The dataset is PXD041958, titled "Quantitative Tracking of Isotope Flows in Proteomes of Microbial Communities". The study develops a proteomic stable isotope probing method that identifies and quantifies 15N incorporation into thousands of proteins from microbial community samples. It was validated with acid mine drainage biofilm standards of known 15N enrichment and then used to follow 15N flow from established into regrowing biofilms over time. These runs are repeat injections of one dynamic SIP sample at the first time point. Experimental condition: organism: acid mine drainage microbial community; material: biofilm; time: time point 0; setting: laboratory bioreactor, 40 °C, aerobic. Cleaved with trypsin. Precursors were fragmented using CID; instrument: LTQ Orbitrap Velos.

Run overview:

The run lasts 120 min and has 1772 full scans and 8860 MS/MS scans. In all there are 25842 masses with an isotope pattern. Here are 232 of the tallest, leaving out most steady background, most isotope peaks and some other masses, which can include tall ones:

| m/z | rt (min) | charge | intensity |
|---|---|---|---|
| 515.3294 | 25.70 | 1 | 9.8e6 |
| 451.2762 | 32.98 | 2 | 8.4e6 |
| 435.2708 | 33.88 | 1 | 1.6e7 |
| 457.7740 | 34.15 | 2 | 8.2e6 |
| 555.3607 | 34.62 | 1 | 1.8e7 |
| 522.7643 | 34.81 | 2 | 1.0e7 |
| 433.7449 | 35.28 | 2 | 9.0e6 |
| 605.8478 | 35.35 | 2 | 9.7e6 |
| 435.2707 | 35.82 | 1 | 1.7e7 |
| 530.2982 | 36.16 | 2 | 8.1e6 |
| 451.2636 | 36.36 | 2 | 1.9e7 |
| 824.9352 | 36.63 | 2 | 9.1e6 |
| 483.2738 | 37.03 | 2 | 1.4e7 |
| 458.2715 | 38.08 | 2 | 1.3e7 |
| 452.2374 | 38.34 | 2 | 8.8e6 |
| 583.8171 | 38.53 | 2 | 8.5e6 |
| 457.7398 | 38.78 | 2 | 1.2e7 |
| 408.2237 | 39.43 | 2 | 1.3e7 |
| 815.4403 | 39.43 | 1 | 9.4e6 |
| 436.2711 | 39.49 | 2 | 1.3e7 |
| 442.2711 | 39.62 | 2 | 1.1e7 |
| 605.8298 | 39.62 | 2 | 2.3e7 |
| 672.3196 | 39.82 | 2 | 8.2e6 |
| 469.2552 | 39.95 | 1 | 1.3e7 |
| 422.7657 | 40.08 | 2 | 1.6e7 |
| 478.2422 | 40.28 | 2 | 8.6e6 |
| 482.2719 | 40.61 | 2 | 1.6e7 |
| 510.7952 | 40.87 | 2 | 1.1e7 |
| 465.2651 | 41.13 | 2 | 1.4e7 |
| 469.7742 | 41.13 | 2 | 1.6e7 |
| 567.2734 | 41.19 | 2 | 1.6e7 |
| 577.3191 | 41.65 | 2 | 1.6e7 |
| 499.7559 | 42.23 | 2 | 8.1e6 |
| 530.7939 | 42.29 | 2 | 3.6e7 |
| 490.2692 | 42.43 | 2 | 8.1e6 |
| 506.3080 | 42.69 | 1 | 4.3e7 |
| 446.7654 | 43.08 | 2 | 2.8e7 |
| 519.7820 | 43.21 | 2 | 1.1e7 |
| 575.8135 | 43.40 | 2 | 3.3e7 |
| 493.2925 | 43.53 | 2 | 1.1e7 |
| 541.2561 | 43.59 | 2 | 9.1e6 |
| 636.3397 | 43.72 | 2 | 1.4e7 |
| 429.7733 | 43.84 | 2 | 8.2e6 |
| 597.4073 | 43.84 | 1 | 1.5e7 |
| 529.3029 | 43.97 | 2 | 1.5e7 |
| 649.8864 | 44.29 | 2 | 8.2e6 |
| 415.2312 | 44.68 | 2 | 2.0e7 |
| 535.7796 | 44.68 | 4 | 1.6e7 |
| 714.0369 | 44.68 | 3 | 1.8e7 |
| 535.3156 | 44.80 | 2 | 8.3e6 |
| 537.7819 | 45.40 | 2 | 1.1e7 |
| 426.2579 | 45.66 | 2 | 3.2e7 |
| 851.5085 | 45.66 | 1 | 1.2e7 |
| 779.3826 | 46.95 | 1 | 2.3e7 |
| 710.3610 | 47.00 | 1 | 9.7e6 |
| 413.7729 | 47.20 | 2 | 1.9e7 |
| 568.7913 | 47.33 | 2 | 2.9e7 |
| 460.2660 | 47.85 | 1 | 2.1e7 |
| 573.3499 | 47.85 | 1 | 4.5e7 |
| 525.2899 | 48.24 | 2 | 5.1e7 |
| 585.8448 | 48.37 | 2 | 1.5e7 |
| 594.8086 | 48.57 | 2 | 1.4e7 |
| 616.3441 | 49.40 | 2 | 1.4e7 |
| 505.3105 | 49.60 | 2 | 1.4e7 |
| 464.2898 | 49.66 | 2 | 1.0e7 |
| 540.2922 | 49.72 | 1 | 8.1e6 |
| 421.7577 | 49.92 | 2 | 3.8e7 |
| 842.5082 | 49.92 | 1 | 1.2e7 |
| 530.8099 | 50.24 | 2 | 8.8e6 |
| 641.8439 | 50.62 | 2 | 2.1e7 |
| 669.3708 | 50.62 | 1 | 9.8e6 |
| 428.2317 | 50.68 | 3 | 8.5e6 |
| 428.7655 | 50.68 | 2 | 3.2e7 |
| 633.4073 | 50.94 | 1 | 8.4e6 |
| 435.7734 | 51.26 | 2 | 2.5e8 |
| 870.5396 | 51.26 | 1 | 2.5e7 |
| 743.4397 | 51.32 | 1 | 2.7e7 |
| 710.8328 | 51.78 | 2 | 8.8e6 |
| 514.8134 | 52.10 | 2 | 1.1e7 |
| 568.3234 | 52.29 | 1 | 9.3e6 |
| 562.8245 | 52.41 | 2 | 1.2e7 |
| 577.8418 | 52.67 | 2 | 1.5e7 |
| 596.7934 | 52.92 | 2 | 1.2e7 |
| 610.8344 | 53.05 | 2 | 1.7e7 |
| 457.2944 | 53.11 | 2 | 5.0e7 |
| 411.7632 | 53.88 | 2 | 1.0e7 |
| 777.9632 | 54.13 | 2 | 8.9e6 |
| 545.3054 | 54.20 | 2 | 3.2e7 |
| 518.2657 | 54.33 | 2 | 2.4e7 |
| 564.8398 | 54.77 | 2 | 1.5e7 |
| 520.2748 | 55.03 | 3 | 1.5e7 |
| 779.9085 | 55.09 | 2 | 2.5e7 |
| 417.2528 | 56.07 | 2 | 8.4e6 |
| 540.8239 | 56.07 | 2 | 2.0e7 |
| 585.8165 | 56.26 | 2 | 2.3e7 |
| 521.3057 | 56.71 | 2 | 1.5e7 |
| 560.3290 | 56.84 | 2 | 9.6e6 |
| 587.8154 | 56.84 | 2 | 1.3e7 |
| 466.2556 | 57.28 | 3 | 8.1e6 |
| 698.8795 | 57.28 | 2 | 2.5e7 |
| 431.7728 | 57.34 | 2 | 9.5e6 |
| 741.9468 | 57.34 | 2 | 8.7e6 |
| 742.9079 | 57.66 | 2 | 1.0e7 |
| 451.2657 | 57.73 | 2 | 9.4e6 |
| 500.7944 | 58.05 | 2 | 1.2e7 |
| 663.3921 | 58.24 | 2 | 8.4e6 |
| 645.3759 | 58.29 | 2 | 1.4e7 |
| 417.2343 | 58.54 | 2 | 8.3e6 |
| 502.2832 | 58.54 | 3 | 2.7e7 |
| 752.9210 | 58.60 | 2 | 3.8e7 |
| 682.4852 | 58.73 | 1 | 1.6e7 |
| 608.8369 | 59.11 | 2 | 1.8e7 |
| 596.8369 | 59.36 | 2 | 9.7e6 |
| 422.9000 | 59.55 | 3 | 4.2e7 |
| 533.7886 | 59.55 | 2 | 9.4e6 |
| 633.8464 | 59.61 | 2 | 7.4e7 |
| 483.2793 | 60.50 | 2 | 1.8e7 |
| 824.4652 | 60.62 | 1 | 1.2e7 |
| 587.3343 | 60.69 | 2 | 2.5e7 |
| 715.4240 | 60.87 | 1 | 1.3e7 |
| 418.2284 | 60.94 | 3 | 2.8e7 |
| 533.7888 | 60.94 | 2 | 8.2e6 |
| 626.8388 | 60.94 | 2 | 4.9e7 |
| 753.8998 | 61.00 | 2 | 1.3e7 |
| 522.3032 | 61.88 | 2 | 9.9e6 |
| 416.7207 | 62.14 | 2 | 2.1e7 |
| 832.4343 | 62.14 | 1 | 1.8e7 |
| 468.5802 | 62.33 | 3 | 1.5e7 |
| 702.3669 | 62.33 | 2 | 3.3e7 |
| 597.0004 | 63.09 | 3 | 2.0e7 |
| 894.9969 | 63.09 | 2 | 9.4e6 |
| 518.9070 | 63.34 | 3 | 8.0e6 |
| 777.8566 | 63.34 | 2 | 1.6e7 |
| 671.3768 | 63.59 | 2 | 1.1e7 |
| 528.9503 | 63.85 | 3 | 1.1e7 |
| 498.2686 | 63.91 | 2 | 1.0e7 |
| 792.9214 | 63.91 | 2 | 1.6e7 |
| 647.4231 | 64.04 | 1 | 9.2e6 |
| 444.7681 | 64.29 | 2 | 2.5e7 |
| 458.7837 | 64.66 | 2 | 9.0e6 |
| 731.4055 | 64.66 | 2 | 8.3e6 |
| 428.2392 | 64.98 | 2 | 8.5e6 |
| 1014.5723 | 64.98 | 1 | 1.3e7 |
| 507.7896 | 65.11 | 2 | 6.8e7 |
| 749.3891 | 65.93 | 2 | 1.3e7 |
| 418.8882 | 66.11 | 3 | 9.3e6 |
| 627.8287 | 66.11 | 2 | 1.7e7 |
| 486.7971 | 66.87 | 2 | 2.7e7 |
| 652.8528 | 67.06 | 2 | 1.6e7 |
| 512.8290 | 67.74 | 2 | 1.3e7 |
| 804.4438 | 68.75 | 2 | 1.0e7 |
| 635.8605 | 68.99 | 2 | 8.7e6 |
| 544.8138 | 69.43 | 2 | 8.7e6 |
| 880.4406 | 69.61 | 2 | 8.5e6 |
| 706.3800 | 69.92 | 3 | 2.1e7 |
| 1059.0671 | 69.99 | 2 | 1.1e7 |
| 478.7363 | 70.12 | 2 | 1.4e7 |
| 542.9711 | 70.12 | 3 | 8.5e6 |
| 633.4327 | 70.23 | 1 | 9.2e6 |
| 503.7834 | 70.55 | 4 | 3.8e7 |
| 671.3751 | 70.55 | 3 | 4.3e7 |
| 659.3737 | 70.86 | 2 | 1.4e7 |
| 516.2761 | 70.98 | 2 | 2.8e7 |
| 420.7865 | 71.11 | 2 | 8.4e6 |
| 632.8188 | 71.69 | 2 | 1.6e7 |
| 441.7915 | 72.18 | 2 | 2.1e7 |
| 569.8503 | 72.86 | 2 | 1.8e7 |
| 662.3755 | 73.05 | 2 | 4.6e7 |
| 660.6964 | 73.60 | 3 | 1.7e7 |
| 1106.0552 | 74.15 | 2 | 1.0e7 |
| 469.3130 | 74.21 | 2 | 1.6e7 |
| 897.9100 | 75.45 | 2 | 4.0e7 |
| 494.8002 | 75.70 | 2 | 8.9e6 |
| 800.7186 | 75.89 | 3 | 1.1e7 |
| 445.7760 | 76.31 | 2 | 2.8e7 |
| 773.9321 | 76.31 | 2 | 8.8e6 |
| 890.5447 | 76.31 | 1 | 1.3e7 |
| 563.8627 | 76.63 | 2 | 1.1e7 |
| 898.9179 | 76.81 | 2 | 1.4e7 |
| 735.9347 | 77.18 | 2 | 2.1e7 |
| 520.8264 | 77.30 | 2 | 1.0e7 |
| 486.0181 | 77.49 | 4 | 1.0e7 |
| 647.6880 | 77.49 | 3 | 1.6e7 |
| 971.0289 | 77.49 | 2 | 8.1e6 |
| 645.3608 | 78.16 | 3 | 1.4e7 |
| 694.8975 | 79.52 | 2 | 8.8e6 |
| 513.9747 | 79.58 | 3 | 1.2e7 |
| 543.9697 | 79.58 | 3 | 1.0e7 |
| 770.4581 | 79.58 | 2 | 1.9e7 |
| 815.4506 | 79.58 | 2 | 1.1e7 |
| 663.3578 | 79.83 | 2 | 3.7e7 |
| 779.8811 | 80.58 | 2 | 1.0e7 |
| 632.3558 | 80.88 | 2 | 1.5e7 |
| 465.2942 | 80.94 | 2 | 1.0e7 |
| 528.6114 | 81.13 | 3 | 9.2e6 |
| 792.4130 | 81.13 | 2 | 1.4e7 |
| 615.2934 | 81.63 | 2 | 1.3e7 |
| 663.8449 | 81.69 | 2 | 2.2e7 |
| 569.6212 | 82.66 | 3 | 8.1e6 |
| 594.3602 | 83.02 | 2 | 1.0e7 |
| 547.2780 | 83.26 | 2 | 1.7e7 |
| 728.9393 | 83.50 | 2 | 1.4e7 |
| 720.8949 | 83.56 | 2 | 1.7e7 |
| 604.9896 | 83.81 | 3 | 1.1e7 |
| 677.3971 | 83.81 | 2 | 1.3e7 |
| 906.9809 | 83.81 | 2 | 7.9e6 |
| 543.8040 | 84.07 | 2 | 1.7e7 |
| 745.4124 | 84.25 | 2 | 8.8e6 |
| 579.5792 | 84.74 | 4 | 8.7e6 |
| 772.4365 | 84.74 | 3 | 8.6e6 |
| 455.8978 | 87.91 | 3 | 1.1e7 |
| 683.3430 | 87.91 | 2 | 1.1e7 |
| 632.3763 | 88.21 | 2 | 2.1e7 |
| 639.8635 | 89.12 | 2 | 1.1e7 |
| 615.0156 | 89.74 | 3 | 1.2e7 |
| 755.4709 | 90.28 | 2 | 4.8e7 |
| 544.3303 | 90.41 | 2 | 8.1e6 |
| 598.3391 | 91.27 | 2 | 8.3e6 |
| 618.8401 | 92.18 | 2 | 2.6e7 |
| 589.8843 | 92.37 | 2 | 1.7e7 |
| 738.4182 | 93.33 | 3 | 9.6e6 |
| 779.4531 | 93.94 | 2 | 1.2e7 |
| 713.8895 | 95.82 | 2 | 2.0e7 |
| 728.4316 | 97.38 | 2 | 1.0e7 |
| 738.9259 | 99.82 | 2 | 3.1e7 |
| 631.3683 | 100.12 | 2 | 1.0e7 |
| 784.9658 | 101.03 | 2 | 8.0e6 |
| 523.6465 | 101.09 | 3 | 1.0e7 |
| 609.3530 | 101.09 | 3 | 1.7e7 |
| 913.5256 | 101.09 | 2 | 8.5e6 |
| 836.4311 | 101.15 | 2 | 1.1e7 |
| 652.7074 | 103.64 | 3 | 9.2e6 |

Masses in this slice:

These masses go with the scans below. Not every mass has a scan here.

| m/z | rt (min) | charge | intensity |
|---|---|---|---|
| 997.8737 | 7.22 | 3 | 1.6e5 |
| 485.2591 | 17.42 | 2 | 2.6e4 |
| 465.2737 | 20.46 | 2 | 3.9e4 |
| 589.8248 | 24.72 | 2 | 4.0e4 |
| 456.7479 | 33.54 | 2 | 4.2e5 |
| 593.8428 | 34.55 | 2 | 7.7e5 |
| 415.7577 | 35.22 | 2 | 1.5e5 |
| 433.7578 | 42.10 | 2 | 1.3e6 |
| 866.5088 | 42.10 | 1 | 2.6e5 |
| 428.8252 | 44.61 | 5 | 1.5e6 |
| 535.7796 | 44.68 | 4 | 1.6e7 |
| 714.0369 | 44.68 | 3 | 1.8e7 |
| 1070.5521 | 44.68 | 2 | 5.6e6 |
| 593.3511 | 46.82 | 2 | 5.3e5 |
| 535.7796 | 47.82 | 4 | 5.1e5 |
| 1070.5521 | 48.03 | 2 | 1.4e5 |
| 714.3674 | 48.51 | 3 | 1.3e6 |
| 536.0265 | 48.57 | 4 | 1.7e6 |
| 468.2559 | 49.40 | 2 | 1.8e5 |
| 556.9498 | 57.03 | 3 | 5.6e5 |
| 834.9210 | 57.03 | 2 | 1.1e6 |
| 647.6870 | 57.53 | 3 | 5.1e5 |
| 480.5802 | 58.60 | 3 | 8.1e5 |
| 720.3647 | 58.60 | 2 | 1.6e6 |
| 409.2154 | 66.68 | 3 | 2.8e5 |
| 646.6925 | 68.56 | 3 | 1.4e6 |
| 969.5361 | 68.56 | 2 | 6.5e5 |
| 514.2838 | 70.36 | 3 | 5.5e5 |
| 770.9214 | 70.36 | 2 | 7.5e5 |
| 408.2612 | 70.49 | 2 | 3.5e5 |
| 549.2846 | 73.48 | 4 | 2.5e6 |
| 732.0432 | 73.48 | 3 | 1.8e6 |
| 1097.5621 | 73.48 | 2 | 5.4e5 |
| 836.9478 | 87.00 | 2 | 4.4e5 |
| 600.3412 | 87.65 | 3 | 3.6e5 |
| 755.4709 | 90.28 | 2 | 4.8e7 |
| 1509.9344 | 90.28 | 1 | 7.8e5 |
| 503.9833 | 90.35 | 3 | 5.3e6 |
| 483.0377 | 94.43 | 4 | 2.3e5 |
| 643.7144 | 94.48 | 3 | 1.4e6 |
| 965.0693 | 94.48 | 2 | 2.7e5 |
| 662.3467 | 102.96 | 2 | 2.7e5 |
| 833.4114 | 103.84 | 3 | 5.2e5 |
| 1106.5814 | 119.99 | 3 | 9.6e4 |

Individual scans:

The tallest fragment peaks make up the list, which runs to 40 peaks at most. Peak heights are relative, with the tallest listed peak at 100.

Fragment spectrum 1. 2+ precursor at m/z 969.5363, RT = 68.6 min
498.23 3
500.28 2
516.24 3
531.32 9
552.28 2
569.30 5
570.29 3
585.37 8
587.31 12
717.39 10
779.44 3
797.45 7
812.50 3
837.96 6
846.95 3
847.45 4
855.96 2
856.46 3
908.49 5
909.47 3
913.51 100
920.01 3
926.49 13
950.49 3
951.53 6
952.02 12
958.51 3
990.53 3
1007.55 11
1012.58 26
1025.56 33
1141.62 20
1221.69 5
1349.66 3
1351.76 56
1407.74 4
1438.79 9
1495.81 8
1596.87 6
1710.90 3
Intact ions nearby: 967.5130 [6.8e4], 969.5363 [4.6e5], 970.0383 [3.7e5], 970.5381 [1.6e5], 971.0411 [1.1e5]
Fragment matches: {"531.32": "y(5)", "717.39": "y(7)", "913.51": "y(9)", "1012.58": "y(10)", "1141.62": "y(11)", "1351.76": "y(13)", "1438.79": "y(14)", "1495.81": "y(15)", "1596.87": "y(16)", "1710.90": "y(17)", "855.96": "y(17)++", "920.01": "y(18)++", "500.28": "b(5)", "587.31": "b(6)", "797.45": "b(8)", "926.49": "b(9)", "1025.56": "b(10)", "1221.69": "b(12)", "1407.74": "b(14)", "846.95": "y(17)-H2O++", "569.30": "b(6)-H2O", "570.29": "b(6)-NH3", "779.44": "b(8)-H2O", "908.49": "b(9)-H2O", "909.47": "b(9)-NH3", "1007.55": "b(10)-H2O", "847.45": "y(17)-H2O++ isotope", "856.46": "y(17)++ isotope"}
Top hit: VKNTGSPIQ[Deamidated]VPVGQ[Deamidated]SVLGR
Posterior probability: 99%

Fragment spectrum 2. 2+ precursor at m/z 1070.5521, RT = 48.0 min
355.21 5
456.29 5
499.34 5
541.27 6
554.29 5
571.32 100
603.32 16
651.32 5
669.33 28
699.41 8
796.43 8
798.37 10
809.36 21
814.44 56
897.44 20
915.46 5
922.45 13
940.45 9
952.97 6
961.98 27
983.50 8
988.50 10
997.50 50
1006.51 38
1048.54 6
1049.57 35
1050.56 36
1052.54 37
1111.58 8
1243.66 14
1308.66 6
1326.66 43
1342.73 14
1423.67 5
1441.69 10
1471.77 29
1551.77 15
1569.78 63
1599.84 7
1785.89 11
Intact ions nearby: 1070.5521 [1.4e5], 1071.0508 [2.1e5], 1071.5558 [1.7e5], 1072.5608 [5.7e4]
Fragment matches: {"355.21": "y(3)", "541.27": "y(5)", "669.33": "y(7)", "798.37": "y(8)", "897.44": "y(9)", "1111.58": "y(11)", "1326.66": "y(13)", "1441.69": "y(14)", "1569.78": "y(15)", "456.29": "b(4)", "571.32": "b(5)", "699.41": "b(6)", "814.44": "b(7)", "1243.66": "b(11)", "1342.73": "b(12)", "1471.77": "b(13)", "1599.84": "b(15)", "1785.89": "b(17)", "961.98": "b(18)++", "997.50": "b(19)++", "651.32": "y(7)-H2O", "1308.66": "y(13)-H2O", "1423.67": "y(14)-H2O", "1551.77": "y(15)-H2O", "983.50": "y(19)-H2O++", "554.29": "b(5)-NH3", "796.43": "b(7)-H2O", "952.97": "b(18)-H2O++", "988.50": "b(19)-H2O++"}
Top hit: RVSIDKDNTTIVEGAGEHAK
Posterior probability: 99%

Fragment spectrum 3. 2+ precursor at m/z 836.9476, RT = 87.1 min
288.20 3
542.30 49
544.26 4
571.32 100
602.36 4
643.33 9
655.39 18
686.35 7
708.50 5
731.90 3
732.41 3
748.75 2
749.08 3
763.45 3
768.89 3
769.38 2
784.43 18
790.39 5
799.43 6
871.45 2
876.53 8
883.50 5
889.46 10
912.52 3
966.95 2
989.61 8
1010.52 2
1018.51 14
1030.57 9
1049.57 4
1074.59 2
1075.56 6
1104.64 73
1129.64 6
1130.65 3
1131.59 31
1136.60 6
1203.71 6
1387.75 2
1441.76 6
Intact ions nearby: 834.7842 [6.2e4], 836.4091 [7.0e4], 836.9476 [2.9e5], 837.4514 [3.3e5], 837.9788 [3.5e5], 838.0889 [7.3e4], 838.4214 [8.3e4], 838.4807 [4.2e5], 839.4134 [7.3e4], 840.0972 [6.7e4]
Fragment matches: {"542.30": "y(5)", "655.39": "y(6)", "784.43": "y(7)", "883.50": "y(8)", "1030.57": "y(9)", "1129.64": "y(10)", "544.26": "b(5)", "643.33": "b(6)", "790.39": "b(7)", "889.46": "b(8)", "1018.51": "b(9)", "1131.59": "b(10)", "1441.76": "b(13)", "871.45": "b(8)-H2O"}
Top hit: EVTDVVFVELPNVGR
Posterior probability: 98%

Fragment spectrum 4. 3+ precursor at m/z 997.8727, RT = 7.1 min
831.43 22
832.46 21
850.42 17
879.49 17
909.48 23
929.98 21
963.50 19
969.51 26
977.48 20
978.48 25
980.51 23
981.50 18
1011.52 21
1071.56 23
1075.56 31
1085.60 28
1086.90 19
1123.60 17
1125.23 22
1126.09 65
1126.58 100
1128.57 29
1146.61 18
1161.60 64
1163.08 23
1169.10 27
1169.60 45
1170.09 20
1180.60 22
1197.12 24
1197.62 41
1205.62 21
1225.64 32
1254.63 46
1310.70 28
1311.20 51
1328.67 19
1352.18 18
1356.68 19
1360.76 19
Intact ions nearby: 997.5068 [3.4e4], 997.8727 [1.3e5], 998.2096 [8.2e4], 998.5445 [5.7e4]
Fragment matches: no assignments
Top hit: unassigned

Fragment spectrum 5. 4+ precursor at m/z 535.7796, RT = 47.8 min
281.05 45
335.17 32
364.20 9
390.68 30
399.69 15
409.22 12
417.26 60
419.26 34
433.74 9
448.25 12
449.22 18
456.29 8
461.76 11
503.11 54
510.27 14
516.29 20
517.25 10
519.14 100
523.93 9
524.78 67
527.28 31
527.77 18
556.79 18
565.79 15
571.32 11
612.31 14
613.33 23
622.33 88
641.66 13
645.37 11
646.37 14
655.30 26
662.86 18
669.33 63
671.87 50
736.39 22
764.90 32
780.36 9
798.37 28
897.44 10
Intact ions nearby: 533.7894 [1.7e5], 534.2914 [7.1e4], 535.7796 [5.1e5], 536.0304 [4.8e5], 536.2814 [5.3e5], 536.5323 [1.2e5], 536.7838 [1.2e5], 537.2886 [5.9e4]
Same neutral mass as scan 2, at another charge and at about the same time. Recurring here: that scan's b(4), b(5), y(7), y(8) and y(9).
Fragment matches: {"612.31": "y(6)", "669.33": "y(7)", "335.17": "y(7)++", "798.37": "y(8)", "399.69": "y(8)++", "897.44": "y(9)", "449.22": "y(9)++", "523.93": "y(15)+++", "456.29": "b(4)", "571.32": "b(5)", "565.79": "b(10)++", "622.33": "b(11)++", "671.87": "b(12)++", "448.25": "b(12)+++", "736.39": "b(13)++", "764.90": "b(14)++", "510.27": "b(14)+++", "641.66": "b(18)+++", "780.36": "y(8)-H2O", "390.68": "y(8)-H2O++", "556.79": "b(10)-H2O++", "613.33": "b(11)-H2O++", "662.86": "b(12)-H2O++"}
Top hit: RVSIDKDNTTIVEGAGEHAK
Posterior probability: 90%

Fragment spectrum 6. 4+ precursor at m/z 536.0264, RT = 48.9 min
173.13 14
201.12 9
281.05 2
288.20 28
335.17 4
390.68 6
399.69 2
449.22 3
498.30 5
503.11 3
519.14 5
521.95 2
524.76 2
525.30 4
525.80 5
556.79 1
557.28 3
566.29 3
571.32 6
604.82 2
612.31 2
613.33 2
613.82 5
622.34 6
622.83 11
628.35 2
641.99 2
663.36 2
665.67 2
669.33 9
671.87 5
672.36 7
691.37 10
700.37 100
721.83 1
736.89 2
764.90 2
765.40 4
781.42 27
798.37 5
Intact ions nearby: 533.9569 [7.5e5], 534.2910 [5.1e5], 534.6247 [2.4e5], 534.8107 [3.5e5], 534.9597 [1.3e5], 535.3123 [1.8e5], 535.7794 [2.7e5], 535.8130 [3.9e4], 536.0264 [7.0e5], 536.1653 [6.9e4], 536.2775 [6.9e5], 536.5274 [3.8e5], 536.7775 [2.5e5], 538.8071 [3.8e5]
Compared with scan 2, this peptide measures about 0.99 Da heavier. The peaks in common include that scan's b(5), y(7) and y(8).
Fragment matches: {"612.31": "y(6)", "669.33": "y(7)", "335.17": "y(7)++", "798.37": "y(8)", "399.69": "y(8)++", "449.22": "y(9)++", "721.83": "y(14)++", "571.32": "b(5)", "566.29": "b(10)++", "622.83": "b(11)++", "672.36": "b(12)++", "736.89": "b(13)++", "765.40": "b(14)++", "641.99": "b(18)+++", "665.67": "b(19)+++", "201.12": "y(2)-NH3", "390.68": "y(8)-H2O++", "557.28": "b(10)-H2O++", "613.82": "b(11)-H2O++", "663.36": "b(12)-H2O++"}
Top hit: RVSIDKDN[Deamidated]TTIVEGAGEHAK
Posterior probability: 80%

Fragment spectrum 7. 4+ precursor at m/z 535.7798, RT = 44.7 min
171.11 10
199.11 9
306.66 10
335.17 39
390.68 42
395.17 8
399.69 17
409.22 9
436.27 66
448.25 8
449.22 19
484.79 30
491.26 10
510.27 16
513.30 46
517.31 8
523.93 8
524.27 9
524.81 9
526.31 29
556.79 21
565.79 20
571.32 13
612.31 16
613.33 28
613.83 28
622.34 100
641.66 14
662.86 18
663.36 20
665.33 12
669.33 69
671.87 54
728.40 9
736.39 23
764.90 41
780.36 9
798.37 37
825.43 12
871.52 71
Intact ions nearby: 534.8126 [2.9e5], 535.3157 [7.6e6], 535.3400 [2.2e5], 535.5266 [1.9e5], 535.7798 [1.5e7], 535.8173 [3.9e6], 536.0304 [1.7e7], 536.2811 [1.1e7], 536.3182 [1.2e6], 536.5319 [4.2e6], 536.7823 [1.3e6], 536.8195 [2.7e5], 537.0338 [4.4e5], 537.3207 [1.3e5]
The same neutral mass as scan 2, in a different charge state, but 3 min earlier. The peaks in common include that scan's b(5), y(7) and y(8).
Fragment matches: {"612.31": "y(6)", "306.66": "y(6)++", "669.33": "y(7)", "335.17": "y(7)++", "798.37": "y(8)", "399.69": "y(8)++", "449.22": "y(9)++", "523.93": "y(15)+++", "571.32": "b(5)", "565.79": "b(10)++", "622.34": "b(11)++", "671.87": "b(12)++", "448.25": "b(12)+++", "736.39": "b(13)++", "491.26": "b(13)+++", "764.90": "b(14)++", "510.27": "b(14)+++", "641.66": "b(18)+++", "665.33": "b(19)+++", "780.36": "y(8)-H2O", "390.68": "y(8)-H2O++", "556.79": "b(10)-H2O++", "613.33": "b(11)-H2O++", "613.83": "b(11)-NH3++", "662.86": "b(12)-H2O++", "663.36": "b(12)-NH3++", "395.17": "internal AGEH", "524.27": "y(15)+++ isotope"}
Top hit: RVSIDKDNTTIVEGAGEHAK
Posterior probability: 90%

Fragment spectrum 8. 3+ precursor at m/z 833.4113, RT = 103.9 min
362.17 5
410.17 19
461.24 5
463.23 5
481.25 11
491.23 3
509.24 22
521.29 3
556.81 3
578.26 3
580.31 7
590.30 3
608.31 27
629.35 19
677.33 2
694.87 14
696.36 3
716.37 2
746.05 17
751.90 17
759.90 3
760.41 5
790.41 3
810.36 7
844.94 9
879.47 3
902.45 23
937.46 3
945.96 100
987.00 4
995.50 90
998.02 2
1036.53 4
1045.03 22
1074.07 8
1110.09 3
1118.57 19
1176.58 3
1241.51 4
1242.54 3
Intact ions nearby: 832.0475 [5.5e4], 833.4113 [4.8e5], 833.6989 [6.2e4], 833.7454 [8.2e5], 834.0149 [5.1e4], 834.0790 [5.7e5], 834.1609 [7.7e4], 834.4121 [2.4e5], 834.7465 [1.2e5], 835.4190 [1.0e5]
Fragment matches: {"629.35": "y(11)++", "694.87": "y(12)++", "751.90": "y(13)++", "844.94": "y(14)++", "902.45": "y(15)++", "945.96": "y(16)++", "995.50": "y(17)++", "1045.03": "y(18)++", "1118.57": "y(19)++", "746.05": "y(19)+++", "410.17": "b(3)", "509.24": "b(4)", "608.31": "b(5)", "810.36": "b(7)", "937.46": "y(16)-NH3++", "1036.53": "y(18)-NH3++", "491.23": "b(4)-H2O", "590.30": "b(5)-H2O", "677.33": "b(6)-H2O", "481.25": "a(4)", "580.31": "a(5)", "362.17": "internal DFV", "461.24": "internal DFVV"}
Top hit: FDFVVSDWNMPNMTGIDLLRK
Posterior probability: 99%

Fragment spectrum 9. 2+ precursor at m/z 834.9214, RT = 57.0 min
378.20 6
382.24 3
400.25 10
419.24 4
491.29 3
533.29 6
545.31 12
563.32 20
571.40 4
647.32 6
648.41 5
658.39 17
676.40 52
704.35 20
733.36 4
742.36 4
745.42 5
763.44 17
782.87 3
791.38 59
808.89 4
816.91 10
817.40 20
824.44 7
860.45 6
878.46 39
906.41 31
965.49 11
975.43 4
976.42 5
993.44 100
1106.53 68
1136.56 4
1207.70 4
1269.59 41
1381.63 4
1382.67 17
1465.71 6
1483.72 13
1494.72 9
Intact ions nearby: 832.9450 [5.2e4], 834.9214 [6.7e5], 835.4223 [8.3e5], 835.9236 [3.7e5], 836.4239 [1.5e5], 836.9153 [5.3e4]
Fragment matches: {"419.24": "y(3)", "533.29": "y(4)", "647.32": "y(5)", "704.35": "y(6)", "791.38": "y(7)", "906.41": "y(8)", "993.44": "y(9)", "1106.53": "y(10)", "1269.59": "y(11)", "1382.67": "y(12)", "1483.72": "y(13)", "742.36": "y(13)++", "400.25": "b(4)", "563.32": "b(5)", "676.40": "b(6)", "763.44": "b(7)", "878.46": "b(8)", "965.49": "b(9)", "1136.56": "b(11)", "1381.63": "b(13)", "1494.72": "b(14)", "975.43": "y(9)-H2O", "976.42": "y(9)-NH3", "1465.71": "y(13)-H2O", "733.36": "y(13)-H2O++", "382.24": "b(4)-H2O", "545.31": "b(5)-H2O", "658.39": "b(6)-H2O", "745.42": "b(7)-H2O", "860.45": "b(8)-H2O", "648.41": "a(6)", "378.20": "internal TLY", "491.29": "internal TLYI"}
Top hit: GKTLYISDSGNNMIR
Posterior probability: 99%

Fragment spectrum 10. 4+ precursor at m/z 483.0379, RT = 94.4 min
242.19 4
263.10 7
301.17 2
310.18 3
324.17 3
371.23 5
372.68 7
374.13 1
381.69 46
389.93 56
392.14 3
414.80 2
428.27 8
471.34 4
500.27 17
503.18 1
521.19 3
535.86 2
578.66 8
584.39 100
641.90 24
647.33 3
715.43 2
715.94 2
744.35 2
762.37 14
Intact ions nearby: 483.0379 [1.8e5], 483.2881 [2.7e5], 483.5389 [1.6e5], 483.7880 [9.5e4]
Fragment matches: {"414.80": "y(7)++", "471.34": "y(8)++", "535.86": "y(9)++", "584.39": "y(10)++", "389.93": "y(10)+++", "641.90": "y(11)++", "428.27": "y(11)+++", "715.43": "y(12)++", "242.19": "b(2)", "371.23": "b(3)", "500.27": "b(4)", "647.33": "b(5)", "324.17": "b(5)++", "762.37": "b(6)", "381.69": "b(6)++", "744.35": "b(6)-H2O", "372.68": "b(6)-H2O++", "263.10": "internal FD", "374.13": "internal EFD-H2O", "392.14": "internal EFD", "521.19": "internal EEFD", "715.94": "y(12)++ isotope"}
Top hit: KLEEFDPELLTLIIKK
Posterior probability: 99%

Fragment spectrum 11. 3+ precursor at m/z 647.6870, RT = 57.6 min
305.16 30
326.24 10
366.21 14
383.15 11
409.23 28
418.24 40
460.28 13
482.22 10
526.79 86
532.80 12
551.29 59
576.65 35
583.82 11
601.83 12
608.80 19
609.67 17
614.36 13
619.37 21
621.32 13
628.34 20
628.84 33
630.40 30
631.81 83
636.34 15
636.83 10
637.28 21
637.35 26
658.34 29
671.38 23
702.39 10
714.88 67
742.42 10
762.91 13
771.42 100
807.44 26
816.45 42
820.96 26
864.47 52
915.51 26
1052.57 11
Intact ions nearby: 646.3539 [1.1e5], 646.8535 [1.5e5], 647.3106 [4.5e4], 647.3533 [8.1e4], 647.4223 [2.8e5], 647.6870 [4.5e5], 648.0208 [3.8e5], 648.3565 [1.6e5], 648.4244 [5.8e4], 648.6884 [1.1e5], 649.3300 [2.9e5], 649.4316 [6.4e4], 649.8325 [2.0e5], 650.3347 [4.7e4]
Fragment matches: {"702.39": "y(6)", "551.29": "y(9)++", "608.80": "y(10)++", "658.34": "y(11)++", "714.88": "y(12)++", "771.42": "y(13)++", "820.96": "y(14)++", "864.47": "y(15)++", "576.65": "y(15)+++", "609.67": "y(16)+++", "762.91": "y(13)-NH3++", "326.24": "internal VLL"}
Top hit: GGVSVLLVDRNEEKNVGR
Posterior probability: 90%

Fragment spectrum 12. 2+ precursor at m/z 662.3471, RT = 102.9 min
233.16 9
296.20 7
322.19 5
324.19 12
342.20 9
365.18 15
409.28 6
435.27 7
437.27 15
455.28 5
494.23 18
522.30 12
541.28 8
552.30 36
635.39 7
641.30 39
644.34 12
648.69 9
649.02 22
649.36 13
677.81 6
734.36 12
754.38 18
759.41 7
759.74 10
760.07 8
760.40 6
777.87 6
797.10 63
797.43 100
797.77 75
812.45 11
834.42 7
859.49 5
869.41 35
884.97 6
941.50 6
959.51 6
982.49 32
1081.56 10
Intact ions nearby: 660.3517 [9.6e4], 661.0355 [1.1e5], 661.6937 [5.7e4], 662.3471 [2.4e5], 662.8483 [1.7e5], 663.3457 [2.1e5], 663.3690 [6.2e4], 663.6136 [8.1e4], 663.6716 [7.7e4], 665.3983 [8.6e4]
Fragment matches: {"365.18": "y(3)", "494.23": "y(4)", "641.30": "y(5)", "754.38": "y(6)", "869.41": "y(7)", "982.49": "y(8)", "1081.56": "y(9)", "541.28": "y(9)++", "342.20": "b(3)", "455.28": "b(4)", "959.51": "b(8)", "324.19": "b(3)-H2O", "437.27": "b(4)-H2O", "552.30": "b(5)-H2O", "812.45": "b(7)-H2O", "941.50": "b(8)-H2O"}
Top hit: ELVLDLFESMK
Posterior probability: 99%

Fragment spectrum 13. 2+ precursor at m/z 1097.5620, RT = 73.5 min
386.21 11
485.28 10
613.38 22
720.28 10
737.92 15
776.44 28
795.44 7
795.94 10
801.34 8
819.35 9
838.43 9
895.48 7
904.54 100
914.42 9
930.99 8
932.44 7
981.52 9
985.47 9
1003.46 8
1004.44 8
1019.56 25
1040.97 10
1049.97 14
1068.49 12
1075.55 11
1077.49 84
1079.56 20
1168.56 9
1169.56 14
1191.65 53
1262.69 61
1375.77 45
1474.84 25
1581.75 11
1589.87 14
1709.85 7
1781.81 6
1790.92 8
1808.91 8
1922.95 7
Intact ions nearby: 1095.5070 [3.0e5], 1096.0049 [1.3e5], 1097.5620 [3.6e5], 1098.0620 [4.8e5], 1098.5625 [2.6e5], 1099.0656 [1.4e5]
Fragment matches: {"386.21": "y(3)", "485.28": "y(4)", "613.38": "y(5)", "776.44": "y(6)", "904.54": "y(7)", "1019.56": "y(8)", "1191.65": "y(10)", "1262.69": "y(11)", "1375.77": "y(12)", "1474.84": "y(13)", "737.92": "y(13)++", "1589.87": "y(14)", "795.44": "y(14)++", "895.48": "y(16)++", "930.99": "y(17)++", "981.52": "y(18)++", "720.28": "b(7)", "819.35": "b(8)", "932.44": "b(9)", "1581.75": "b(15)", "1709.85": "b(16)", "1808.91": "b(17)", "1922.95": "b(18)", "801.34": "b(8)-H2O", "914.42": "b(9)-H2O", "985.47": "b(10)-H2O", "1790.92": "b(17)-H2O", "795.94": "y(14)++ isotope"}
Top hit: MTTAAEDVLATADKYKVNPR
Posterior probability: 99%

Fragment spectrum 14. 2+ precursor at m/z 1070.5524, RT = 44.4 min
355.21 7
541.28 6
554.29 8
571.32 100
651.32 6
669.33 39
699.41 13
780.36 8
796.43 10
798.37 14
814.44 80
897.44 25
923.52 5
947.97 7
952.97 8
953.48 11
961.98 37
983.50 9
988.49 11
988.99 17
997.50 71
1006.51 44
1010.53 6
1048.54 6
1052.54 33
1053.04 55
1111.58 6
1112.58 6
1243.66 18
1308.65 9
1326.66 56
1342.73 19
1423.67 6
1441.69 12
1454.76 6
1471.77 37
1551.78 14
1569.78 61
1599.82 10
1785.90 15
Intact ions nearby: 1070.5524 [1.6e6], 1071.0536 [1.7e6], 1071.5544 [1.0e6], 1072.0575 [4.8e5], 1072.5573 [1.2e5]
The same neutral mass as scan 7, in a different charge state and at about the same time. Recurring here: that scan's b(5), y(7) and y(8).
Fragment matches: {"355.21": "y(3)", "669.33": "y(7)", "798.37": "y(8)", "897.44": "y(9)", "1010.53": "y(10)", "1111.58": "y(11)", "1326.66": "y(13)", "1441.69": "y(14)", "1569.78": "y(15)", "571.32": "b(5)", "699.41": "b(6)", "814.44": "b(7)", "1243.66": "b(11)", "1342.73": "b(12)", "1471.77": "b(13)", "1599.82": "b(15)", "1785.90": "b(17)", "961.98": "b(18)++", "997.50": "b(19)++", "651.32": "y(7)-H2O", "780.36": "y(8)-H2O", "1308.65": "y(13)-H2O", "1423.67": "y(14)-H2O", "1551.78": "y(15)-H2O", "983.50": "y(19)-H2O++", "554.29": "b(5)-NH3", "796.43": "b(7)-H2O", "1112.58": "b(10)-H2O", "1454.76": "b(13)-NH3", "952.97": "b(18)-H2O++", "988.49": "b(19)-H2O++", "988.99": "b(19)-NH3++", "953.48": "b(18)-H2O++ isotope"}
Top hit: RVSIDKDNTTIVEGAGEHAK
Posterior probability: 99%

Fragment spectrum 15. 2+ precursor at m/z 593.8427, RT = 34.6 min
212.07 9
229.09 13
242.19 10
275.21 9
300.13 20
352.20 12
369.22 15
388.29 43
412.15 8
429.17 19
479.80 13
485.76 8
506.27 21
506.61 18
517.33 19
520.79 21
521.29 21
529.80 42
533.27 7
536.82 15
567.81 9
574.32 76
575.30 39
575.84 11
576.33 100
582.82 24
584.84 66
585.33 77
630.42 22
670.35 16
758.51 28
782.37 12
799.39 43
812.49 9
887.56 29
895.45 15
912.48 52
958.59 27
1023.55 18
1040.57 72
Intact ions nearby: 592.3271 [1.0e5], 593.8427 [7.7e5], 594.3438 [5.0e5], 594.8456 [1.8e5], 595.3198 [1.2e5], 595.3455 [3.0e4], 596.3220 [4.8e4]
Fragment matches: {"275.21": "y(2)", "388.29": "y(3)", "517.33": "y(4)", "630.42": "y(5)", "758.51": "y(6)", "887.56": "y(7)", "958.59": "y(8)", "479.80": "y(8)++", "536.82": "y(9)++", "229.09": "b(2)", "300.13": "b(3)", "429.17": "b(4)", "670.35": "b(6)", "799.39": "b(7)", "912.48": "b(8)", "1040.57": "b(9)", "520.79": "b(9)++", "212.07": "b(2)-NH3", "412.15": "b(4)-NH3", "782.37": "b(7)-NH3", "895.45": "b(8)-NH3", "1023.55": "b(9)-NH3", "584.84": "precursor-H2O++", "585.33": "precursor-NH3++", "242.19": "internal KI", "521.29": "b(9)++ isotope"}
Top hit: NNAEKIELKK
Posterior probability: 99%

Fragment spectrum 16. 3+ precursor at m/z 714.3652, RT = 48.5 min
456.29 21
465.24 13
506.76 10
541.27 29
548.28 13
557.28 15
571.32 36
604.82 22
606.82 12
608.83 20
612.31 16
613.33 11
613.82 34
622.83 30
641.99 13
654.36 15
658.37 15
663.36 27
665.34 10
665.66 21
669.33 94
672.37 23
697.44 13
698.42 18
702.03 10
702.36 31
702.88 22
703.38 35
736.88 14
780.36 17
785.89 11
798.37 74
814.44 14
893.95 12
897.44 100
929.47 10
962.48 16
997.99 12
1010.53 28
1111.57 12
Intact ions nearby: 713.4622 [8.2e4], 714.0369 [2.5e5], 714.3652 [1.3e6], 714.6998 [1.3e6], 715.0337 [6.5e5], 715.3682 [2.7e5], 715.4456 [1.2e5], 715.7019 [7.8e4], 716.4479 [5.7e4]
Compared with scan 14, the neutral mass is about 0.98 Da heavier. Shared peaks include that scan's b(5), b(7), y(7), y(8), y(9), y(10) and y(11). Shifted by that mass, divided by the ion's charge: scan 14's b(18)++ to 962.48, b(19)++ to 997.99.
Fragment matches: {"541.27": "y(5)", "612.31": "y(6)", "669.33": "y(7)", "798.37": "y(8)", "897.44": "y(9)", "1010.53": "y(10)", "1111.57": "y(11)", "606.82": "y(12)++", "785.89": "y(15)++", "456.29": "b(4)", "571.32": "b(5)", "814.44": "b(7)", "929.47": "b(8)", "465.24": "b(8)++", "622.83": "b(11)++", "672.37": "b(12)++", "736.88": "b(13)++", "893.95": "b(17)++", "962.48": "b(18)++", "997.99": "b(19)++", "780.36": "y(8)-H2O", "506.76": "b(9)-H2O++", "557.28": "b(10)-H2O++", "613.82": "b(11)-H2O++", "663.36": "b(12)-H2O++"}
Top hit: RVSIDKDN[Deamidated]TTIVEGAGEHAK
Posterior probability: 99%

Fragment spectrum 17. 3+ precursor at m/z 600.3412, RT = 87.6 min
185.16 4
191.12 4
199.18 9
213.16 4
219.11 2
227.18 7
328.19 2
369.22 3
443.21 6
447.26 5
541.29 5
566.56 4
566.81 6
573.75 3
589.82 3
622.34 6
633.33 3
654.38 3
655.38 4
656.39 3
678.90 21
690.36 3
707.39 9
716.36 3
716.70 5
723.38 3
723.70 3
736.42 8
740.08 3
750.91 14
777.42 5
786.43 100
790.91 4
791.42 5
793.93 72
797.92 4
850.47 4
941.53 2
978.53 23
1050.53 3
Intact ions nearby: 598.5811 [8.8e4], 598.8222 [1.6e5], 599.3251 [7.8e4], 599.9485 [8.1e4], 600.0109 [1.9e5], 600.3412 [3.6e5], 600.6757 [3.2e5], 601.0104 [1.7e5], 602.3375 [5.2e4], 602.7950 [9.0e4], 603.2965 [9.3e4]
Fragment matches: {"369.22": "y(3)", "678.90": "y(12)++", "736.42": "y(13)++", "793.93": "y(14)++", "850.47": "y(15)++", "213.16": "b(2)", "328.19": "b(3)", "443.21": "b(4)", "1050.53": "b(10)-NH3", "185.16": "a(2)"}
Top hit: VLDN[Deamidated]PDTVLVHILPPR
Posterior probability: 60%

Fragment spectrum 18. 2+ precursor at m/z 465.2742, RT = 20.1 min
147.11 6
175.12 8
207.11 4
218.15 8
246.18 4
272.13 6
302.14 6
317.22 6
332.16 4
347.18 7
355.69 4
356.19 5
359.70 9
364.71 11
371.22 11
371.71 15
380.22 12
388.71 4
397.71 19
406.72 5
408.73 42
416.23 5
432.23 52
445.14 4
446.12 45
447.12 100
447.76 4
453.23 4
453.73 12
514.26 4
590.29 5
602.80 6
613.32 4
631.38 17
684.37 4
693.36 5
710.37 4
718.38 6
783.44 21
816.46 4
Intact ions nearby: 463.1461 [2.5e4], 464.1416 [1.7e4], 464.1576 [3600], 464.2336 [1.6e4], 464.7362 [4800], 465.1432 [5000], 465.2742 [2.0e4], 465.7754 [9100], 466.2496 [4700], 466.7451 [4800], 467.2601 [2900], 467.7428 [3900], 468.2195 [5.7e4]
Fragment matches: {"147.11": "y(1)", "246.18": "y(2)", "317.22": "y(3)", "631.38": "y(6)", "380.22": "y(7)++", "816.46": "y(8)", "408.73": "y(8)++", "356.19": "b(4)", "684.37": "b(7)", "783.44": "b(8)", "371.22": "y(7)-H2O++", "371.71": "y(7)-NH3++"}
Top hit: LGQGKEAVK
Posterior probability: 80%
Not ruled out: IGQGKEAVK 15%

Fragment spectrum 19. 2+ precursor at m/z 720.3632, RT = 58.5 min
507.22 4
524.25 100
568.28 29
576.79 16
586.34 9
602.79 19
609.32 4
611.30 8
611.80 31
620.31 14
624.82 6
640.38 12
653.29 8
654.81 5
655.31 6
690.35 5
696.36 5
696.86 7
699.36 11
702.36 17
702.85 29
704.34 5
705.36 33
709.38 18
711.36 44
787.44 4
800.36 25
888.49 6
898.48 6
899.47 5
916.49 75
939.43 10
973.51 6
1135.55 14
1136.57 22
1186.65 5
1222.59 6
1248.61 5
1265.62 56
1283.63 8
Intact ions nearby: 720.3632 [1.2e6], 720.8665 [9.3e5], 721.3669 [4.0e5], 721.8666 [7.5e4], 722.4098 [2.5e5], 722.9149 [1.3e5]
Fragment matches: {"524.25": "y(4)", "653.29": "y(5)", "800.36": "y(6)", "576.79": "y(9)++", "620.31": "y(10)++", "640.38": "b(6)", "787.44": "b(7)", "916.49": "b(8)", "973.51": "b(9)", "1136.57": "b(10)", "1265.62": "b(11)", "507.22": "y(4)-NH3", "939.43": "y(7)-NH3", "1135.55": "y(9)-NH3", "568.28": "y(9)-NH3++", "1222.59": "y(10)-NH3", "611.30": "y(10)-H2O++", "611.80": "y(10)-NH3++", "654.81": "y(11)-H2O++", "655.31": "y(11)-NH3++", "898.48": "b(8)-H2O", "899.47": "b(8)-NH3", "888.49": "a(8)", "711.36": "precursor-H2O++"}
Top hit: LSSPVRFEGYER
Posterior probability: 90%

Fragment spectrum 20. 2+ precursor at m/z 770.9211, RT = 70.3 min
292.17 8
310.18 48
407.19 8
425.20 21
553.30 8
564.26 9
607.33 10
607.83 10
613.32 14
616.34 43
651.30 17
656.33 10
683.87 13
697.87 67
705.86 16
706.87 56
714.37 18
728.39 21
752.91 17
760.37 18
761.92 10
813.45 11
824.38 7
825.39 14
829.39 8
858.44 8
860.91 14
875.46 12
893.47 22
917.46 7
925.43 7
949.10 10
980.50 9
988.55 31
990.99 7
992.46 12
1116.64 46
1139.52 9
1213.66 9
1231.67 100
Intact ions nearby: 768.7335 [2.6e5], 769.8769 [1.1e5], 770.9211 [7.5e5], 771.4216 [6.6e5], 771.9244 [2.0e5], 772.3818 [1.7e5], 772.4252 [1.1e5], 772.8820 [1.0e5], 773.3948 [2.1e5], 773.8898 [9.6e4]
Fragment matches: {"310.18": "y(2)", "425.20": "y(3)", "553.30": "y(4)", "813.45": "y(6)", "728.39": "b(6)", "875.46": "b(7)", "988.55": "b(8)", "1116.64": "b(9)", "1231.67": "b(10)", "616.34": "b(10)++", "697.87": "b(11)++", "292.17": "y(2)-H2O", "407.19": "y(3)-H2O", "1213.66": "b(10)-H2O", "607.33": "b(10)-H2O++", "761.92": "precursor-H2O++", "607.83": "b(10)-H2O++ isotope"}
Top hit: VRELTQ[Deamidated]FLKDYK
Posterior probability: 95%

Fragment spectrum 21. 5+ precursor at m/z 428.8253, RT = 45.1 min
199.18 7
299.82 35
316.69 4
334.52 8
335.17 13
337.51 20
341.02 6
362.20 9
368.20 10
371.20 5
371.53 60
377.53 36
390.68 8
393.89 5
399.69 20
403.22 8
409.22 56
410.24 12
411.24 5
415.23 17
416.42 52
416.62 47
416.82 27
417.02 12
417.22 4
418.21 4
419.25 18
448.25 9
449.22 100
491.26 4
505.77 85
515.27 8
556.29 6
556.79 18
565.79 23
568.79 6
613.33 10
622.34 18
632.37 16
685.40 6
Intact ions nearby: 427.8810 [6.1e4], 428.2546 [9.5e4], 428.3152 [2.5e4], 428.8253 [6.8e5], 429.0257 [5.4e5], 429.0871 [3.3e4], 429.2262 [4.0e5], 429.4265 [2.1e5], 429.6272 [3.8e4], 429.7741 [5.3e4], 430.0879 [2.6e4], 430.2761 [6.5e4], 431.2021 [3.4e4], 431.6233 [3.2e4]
Same neutral mass as scan 7, at another charge and at about the same time. The peaks in common include scan 7's b(10)++, b(11)++, b(12)+++, b(13)+++, y(7)++, y(8)++ and y(9)++.
Fragment matches: {"335.17": "y(7)++", "399.69": "y(8)++", "449.22": "y(9)++", "299.82": "y(9)+++", "505.77": "y(10)++", "337.51": "y(10)+++", "556.29": "y(11)++", "371.20": "y(11)+++", "515.27": "b(9)++", "565.79": "b(10)++", "377.53": "b(10)+++", "622.34": "b(11)++", "415.23": "b(11)+++", "448.25": "b(12)+++", "491.26": "b(13)+++", "390.68": "y(8)-H2O++", "556.79": "b(10)-H2O++", "613.33": "b(11)-H2O++"}
Top hit: RVSIDKDNTTIVEGAGEHAK
Posterior probability: 90%

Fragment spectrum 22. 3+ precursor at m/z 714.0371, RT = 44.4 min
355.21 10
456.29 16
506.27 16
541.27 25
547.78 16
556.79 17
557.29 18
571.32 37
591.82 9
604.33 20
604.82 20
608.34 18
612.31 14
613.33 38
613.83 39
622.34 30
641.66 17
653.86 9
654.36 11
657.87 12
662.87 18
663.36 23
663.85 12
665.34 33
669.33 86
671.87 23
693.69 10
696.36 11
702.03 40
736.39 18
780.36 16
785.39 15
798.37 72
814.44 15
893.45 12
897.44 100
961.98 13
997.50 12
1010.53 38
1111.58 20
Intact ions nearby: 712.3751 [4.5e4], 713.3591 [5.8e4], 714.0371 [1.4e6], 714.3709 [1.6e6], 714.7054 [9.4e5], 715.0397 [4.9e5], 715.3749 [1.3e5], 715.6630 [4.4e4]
The same neutral mass as scan 2, at another charge, but 4 min earlier. Shared peaks include that scan's b(18)++, b(19)++, y(3), y(5), y(7), y(8), y(9) and y(11).
Fragment matches: {"355.21": "y(3)", "541.27": "y(5)", "612.31": "y(6)", "669.33": "y(7)", "798.37": "y(8)", "897.44": "y(9)", "1010.53": "y(10)", "1111.58": "y(11)", "785.39": "y(15)++", "456.29": "b(4)", "571.32": "b(5)", "814.44": "b(7)", "622.34": "b(11)++", "671.87": "b(12)++", "736.39": "b(13)++", "893.45": "b(17)++", "961.98": "b(18)++", "997.50": "b(19)++", "780.36": "y(8)-H2O", "547.78": "y(11)-NH3++", "506.27": "b(9)-H2O++", "556.79": "b(10)-H2O++", "557.29": "b(10)-NH3++", "613.33": "b(11)-H2O++", "613.83": "b(11)-NH3++", "662.87": "b(12)-H2O++", "663.36": "b(12)-NH3++"}
Top hit: RVSIDKDNTTIVEGAGEHAK
Posterior probability: 99%

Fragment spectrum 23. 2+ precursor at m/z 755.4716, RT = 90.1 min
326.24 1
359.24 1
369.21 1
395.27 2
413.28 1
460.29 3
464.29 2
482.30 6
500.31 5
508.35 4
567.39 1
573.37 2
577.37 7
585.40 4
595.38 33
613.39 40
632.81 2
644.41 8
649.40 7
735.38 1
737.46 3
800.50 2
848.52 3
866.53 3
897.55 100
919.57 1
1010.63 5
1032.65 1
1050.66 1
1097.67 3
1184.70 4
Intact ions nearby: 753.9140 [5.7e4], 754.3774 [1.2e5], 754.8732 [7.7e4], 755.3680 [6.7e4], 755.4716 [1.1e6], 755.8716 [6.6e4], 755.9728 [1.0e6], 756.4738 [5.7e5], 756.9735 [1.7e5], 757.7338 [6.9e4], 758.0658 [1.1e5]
Fragment matches: {"359.24": "y(3)", "460.29": "y(4)", "573.37": "y(5)", "644.41": "y(6)", "800.50": "y(8)", "897.55": "y(9)", "1010.63": "y(10)", "1097.67": "y(11)", "1184.70": "y(12)", "649.40": "y(13)++", "326.24": "b(3)", "413.28": "b(4)", "500.31": "b(5)", "613.39": "b(6)", "866.53": "b(9)", "1050.66": "b(11)", "395.27": "b(4)-H2O", "482.30": "b(5)-H2O", "595.38": "b(6)-H2O", "848.52": "b(9)-H2O", "919.57": "b(10)-H2O", "1032.65": "b(11)-H2O", "585.40": "a(6)"}
Top hit: VLLSSIPGVAITAIR
Posterior probability: 99%

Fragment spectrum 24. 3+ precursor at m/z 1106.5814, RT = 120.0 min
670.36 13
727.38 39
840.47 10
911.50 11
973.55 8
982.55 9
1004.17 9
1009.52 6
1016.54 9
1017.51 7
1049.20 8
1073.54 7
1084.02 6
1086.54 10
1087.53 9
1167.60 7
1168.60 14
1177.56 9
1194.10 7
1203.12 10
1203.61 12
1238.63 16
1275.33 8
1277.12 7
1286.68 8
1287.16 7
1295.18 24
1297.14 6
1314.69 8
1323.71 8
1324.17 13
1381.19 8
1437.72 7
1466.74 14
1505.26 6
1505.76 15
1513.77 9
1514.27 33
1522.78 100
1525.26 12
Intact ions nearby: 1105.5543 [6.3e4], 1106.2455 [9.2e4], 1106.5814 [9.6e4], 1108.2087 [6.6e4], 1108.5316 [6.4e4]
Fragment matches: no assignments
Top hit: no peptide assigned

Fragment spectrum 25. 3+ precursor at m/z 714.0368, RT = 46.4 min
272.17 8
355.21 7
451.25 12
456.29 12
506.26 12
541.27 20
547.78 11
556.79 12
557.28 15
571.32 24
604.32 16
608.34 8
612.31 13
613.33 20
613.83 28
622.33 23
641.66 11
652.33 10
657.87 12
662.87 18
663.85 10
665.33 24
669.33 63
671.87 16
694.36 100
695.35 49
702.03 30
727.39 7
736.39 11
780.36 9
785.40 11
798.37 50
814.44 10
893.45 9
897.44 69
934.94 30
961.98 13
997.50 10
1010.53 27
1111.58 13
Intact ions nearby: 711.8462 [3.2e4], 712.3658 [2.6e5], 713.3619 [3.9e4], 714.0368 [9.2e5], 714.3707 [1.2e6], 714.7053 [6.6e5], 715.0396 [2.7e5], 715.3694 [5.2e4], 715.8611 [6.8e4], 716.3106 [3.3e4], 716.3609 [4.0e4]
Same neutral mass as scan 5, at another charge. Shared peaks include that scan's b(5), b(11)++, b(12)++, b(13)++, y(6), y(7), y(8) and y(9).
Fragment matches: {"355.21": "y(3)", "541.27": "y(5)", "612.31": "y(6)", "669.33": "y(7)", "798.37": "y(8)", "897.44": "y(9)", "1010.53": "y(10)", "1111.58": "y(11)", "785.40": "y(15)++", "456.29": "b(4)", "571.32": "b(5)", "814.44": "b(7)", "622.33": "b(11)++", "671.87": "b(12)++", "736.39": "b(13)++", "893.45": "b(17)++", "961.98": "b(18)++", "997.50": "b(19)++", "780.36": "y(8)-H2O", "547.78": "y(11)-NH3++", "506.26": "b(9)-H2O++", "556.79": "b(10)-H2O++", "557.28": "b(10)-NH3++", "613.33": "b(11)-H2O++", "613.83": "b(11)-NH3++", "662.87": "b(12)-H2O++", "727.39": "b(13)-H2O++"}
Top hit: RVSIDKDNTTIVEGAGEHAK
Posterior probability: 99%

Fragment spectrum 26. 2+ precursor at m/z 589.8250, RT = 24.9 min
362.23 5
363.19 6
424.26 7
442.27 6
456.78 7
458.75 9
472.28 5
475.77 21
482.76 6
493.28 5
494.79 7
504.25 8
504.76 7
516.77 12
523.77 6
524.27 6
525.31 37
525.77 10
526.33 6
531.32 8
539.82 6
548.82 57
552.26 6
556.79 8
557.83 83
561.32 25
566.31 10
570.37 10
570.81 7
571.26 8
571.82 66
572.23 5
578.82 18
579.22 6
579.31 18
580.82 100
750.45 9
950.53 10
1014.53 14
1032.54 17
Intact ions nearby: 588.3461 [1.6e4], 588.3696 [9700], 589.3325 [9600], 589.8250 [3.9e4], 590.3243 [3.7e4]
Fragment matches: {"362.23": "y(3)", "750.45": "y(6)", "950.53": "y(8)", "475.77": "y(8)++", "1032.54": "b(9)", "516.77": "b(9)++", "524.27": "b(5)-H2O", "1014.53": "b(9)-H2O", "557.83": "precursor-CH4SO++", "580.82": "precursor-H2O++"}
Top hit: EVAEIM[Oxidation]KSKK
Posterior probability: 99%

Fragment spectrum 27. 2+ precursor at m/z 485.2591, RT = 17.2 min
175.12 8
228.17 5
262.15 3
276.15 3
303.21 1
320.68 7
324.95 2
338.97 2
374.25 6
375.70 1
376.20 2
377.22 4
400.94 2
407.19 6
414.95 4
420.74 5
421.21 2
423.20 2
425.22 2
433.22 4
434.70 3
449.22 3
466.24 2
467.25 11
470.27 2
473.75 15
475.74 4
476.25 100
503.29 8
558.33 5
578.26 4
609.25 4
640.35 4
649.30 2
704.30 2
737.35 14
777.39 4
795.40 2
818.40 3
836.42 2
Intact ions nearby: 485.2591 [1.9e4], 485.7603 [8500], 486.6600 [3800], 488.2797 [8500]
Fragment matches: {"175.12": "y(1)", "303.21": "y(2)", "374.25": "y(3)", "503.29": "y(4)", "640.35": "y(5)", "320.68": "y(5)++", "377.22": "y(6)++", "420.74": "y(7)++", "795.40": "b(7)", "449.22": "b(4)-H2O", "578.26": "b(5)-H2O", "649.30": "b(6)-H2O", "777.39": "b(7)-H2O", "476.25": "precursor-H2O++", "466.24": "internal HEAK"}
Top hit: Q[Deamidated]SIHEAKR
Posterior probability: 99%

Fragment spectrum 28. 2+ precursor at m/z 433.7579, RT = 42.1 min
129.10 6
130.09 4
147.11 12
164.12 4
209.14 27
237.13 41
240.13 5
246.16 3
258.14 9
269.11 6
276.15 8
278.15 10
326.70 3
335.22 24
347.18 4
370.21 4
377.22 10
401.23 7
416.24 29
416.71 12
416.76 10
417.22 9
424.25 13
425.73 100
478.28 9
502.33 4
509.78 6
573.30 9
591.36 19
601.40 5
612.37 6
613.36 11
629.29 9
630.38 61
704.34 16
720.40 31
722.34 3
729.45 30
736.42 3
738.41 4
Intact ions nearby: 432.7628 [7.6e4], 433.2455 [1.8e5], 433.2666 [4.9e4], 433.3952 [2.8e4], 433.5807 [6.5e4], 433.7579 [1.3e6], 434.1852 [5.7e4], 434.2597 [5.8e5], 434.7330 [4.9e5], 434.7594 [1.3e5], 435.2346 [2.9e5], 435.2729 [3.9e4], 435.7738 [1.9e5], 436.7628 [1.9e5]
Fragment matches: {"147.11": "y(1)", "276.15": "y(2)", "502.33": "y(4)", "630.38": "y(5)", "729.45": "y(6)", "237.13": "b(2)", "478.28": "b(4)", "591.36": "b(5)", "720.40": "b(6)", "129.10": "y(1)-H2O", "130.09": "y(1)-NH3", "258.14": "y(2)-H2O", "612.37": "y(5)-H2O", "613.36": "y(5)-NH3", "347.18": "b(3)-H2O", "209.14": "a(2)"}
Top hit: HVQLLEK
Posterior probability: 99%

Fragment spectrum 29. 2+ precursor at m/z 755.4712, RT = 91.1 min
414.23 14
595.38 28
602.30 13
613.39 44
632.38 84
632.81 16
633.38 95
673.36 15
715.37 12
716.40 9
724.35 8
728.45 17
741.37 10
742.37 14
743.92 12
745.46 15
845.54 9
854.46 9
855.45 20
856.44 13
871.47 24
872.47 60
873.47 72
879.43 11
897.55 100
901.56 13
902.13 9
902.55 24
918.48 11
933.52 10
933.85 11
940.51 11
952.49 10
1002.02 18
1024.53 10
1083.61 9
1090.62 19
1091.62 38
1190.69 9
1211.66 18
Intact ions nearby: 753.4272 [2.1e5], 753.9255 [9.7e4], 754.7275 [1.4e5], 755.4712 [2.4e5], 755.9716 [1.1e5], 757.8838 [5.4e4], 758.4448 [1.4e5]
Fragment matches: {"897.55": "y(9)", "613.39": "b(6)", "595.38": "b(6)-H2O"}
Top hit: VLLSSIPGVAITAIR
Posterior probability: 40%

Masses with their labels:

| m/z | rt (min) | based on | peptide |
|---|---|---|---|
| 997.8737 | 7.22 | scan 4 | unknown |
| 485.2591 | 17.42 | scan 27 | Q[Deamidated]SIHEAKR |
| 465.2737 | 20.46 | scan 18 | LGQGKEAVK (I or L uncertain) |
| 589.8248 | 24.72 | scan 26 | EVAEIM[Oxidation]KSKK |
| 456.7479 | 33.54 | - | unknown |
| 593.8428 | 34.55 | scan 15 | NNAEKIELKK |
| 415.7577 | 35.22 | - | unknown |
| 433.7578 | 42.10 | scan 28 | HVQLLEK |
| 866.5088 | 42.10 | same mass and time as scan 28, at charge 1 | HVQLLEK |
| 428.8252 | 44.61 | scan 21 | RVSIDKDNTTIVEGAGEHAK |
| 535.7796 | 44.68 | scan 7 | RVSIDKDNTTIVEGAGEHAK |
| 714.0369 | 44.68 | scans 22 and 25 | RVSIDKDNTTIVEGAGEHAK |
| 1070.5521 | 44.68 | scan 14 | RVSIDKDNTTIVEGAGEHAK |
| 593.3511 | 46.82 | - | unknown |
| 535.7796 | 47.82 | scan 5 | RVSIDKDNTTIVEGAGEHAK |
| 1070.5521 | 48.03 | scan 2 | RVSIDKDNTTIVEGAGEHAK |
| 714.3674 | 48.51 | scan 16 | RVSIDKDN[Deamidated]TTIVEGAGEHAK |
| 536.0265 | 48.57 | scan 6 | RVSIDKDN[Deamidated]TTIVEGAGEHAK (uncertain) |
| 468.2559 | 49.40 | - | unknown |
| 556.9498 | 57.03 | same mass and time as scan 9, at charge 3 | GKTLYISDSGNNMIR |
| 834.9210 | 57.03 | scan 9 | GKTLYISDSGNNMIR |
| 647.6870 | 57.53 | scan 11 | GGVSVLLVDRNEEKNVGR |
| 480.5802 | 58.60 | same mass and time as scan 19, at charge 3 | LSSPVRFEGYER |
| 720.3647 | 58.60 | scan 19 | LSSPVRFEGYER |
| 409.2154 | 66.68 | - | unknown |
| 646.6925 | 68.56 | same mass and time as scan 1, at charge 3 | VKNTGSPIQ[Deamidated]VPVGQ[Deamidated]SVLGR |
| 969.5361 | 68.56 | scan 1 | VKNTGSPIQ[Deamidated]VPVGQ[Deamidated]SVLGR |
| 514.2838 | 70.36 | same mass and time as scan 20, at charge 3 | VRELTQ[Deamidated]FLKDYK |
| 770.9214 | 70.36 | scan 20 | VRELTQ[Deamidated]FLKDYK |
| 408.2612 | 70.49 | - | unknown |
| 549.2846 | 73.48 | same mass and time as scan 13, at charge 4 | MTTAAEDVLATADKYKVNPR |
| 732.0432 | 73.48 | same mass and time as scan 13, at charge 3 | MTTAAEDVLATADKYKVNPR |
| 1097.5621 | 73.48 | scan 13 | MTTAAEDVLATADKYKVNPR |
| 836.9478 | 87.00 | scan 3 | EVTDVVFVELPNVGR |
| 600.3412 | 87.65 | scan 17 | VLDN[Deamidated]PDTVLVHILPPR (uncertain) |
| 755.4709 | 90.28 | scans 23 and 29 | VLLSSIPGVAITAIR |
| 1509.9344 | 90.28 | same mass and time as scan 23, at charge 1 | VLLSSIPGVAITAIR |
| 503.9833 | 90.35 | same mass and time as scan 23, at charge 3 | VLLSSIPGVAITAIR |
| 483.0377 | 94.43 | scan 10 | KLEEFDPELLTLIIKK |
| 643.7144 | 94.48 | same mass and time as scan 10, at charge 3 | KLEEFDPELLTLIIKK |
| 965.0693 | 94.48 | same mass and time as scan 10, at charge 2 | KLEEFDPELLTLIIKK |
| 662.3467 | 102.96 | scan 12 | ELVLDLFESMK |
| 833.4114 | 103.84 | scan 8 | FDFVVSDWNMPNMTGIDLLRK |
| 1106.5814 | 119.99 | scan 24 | unknown |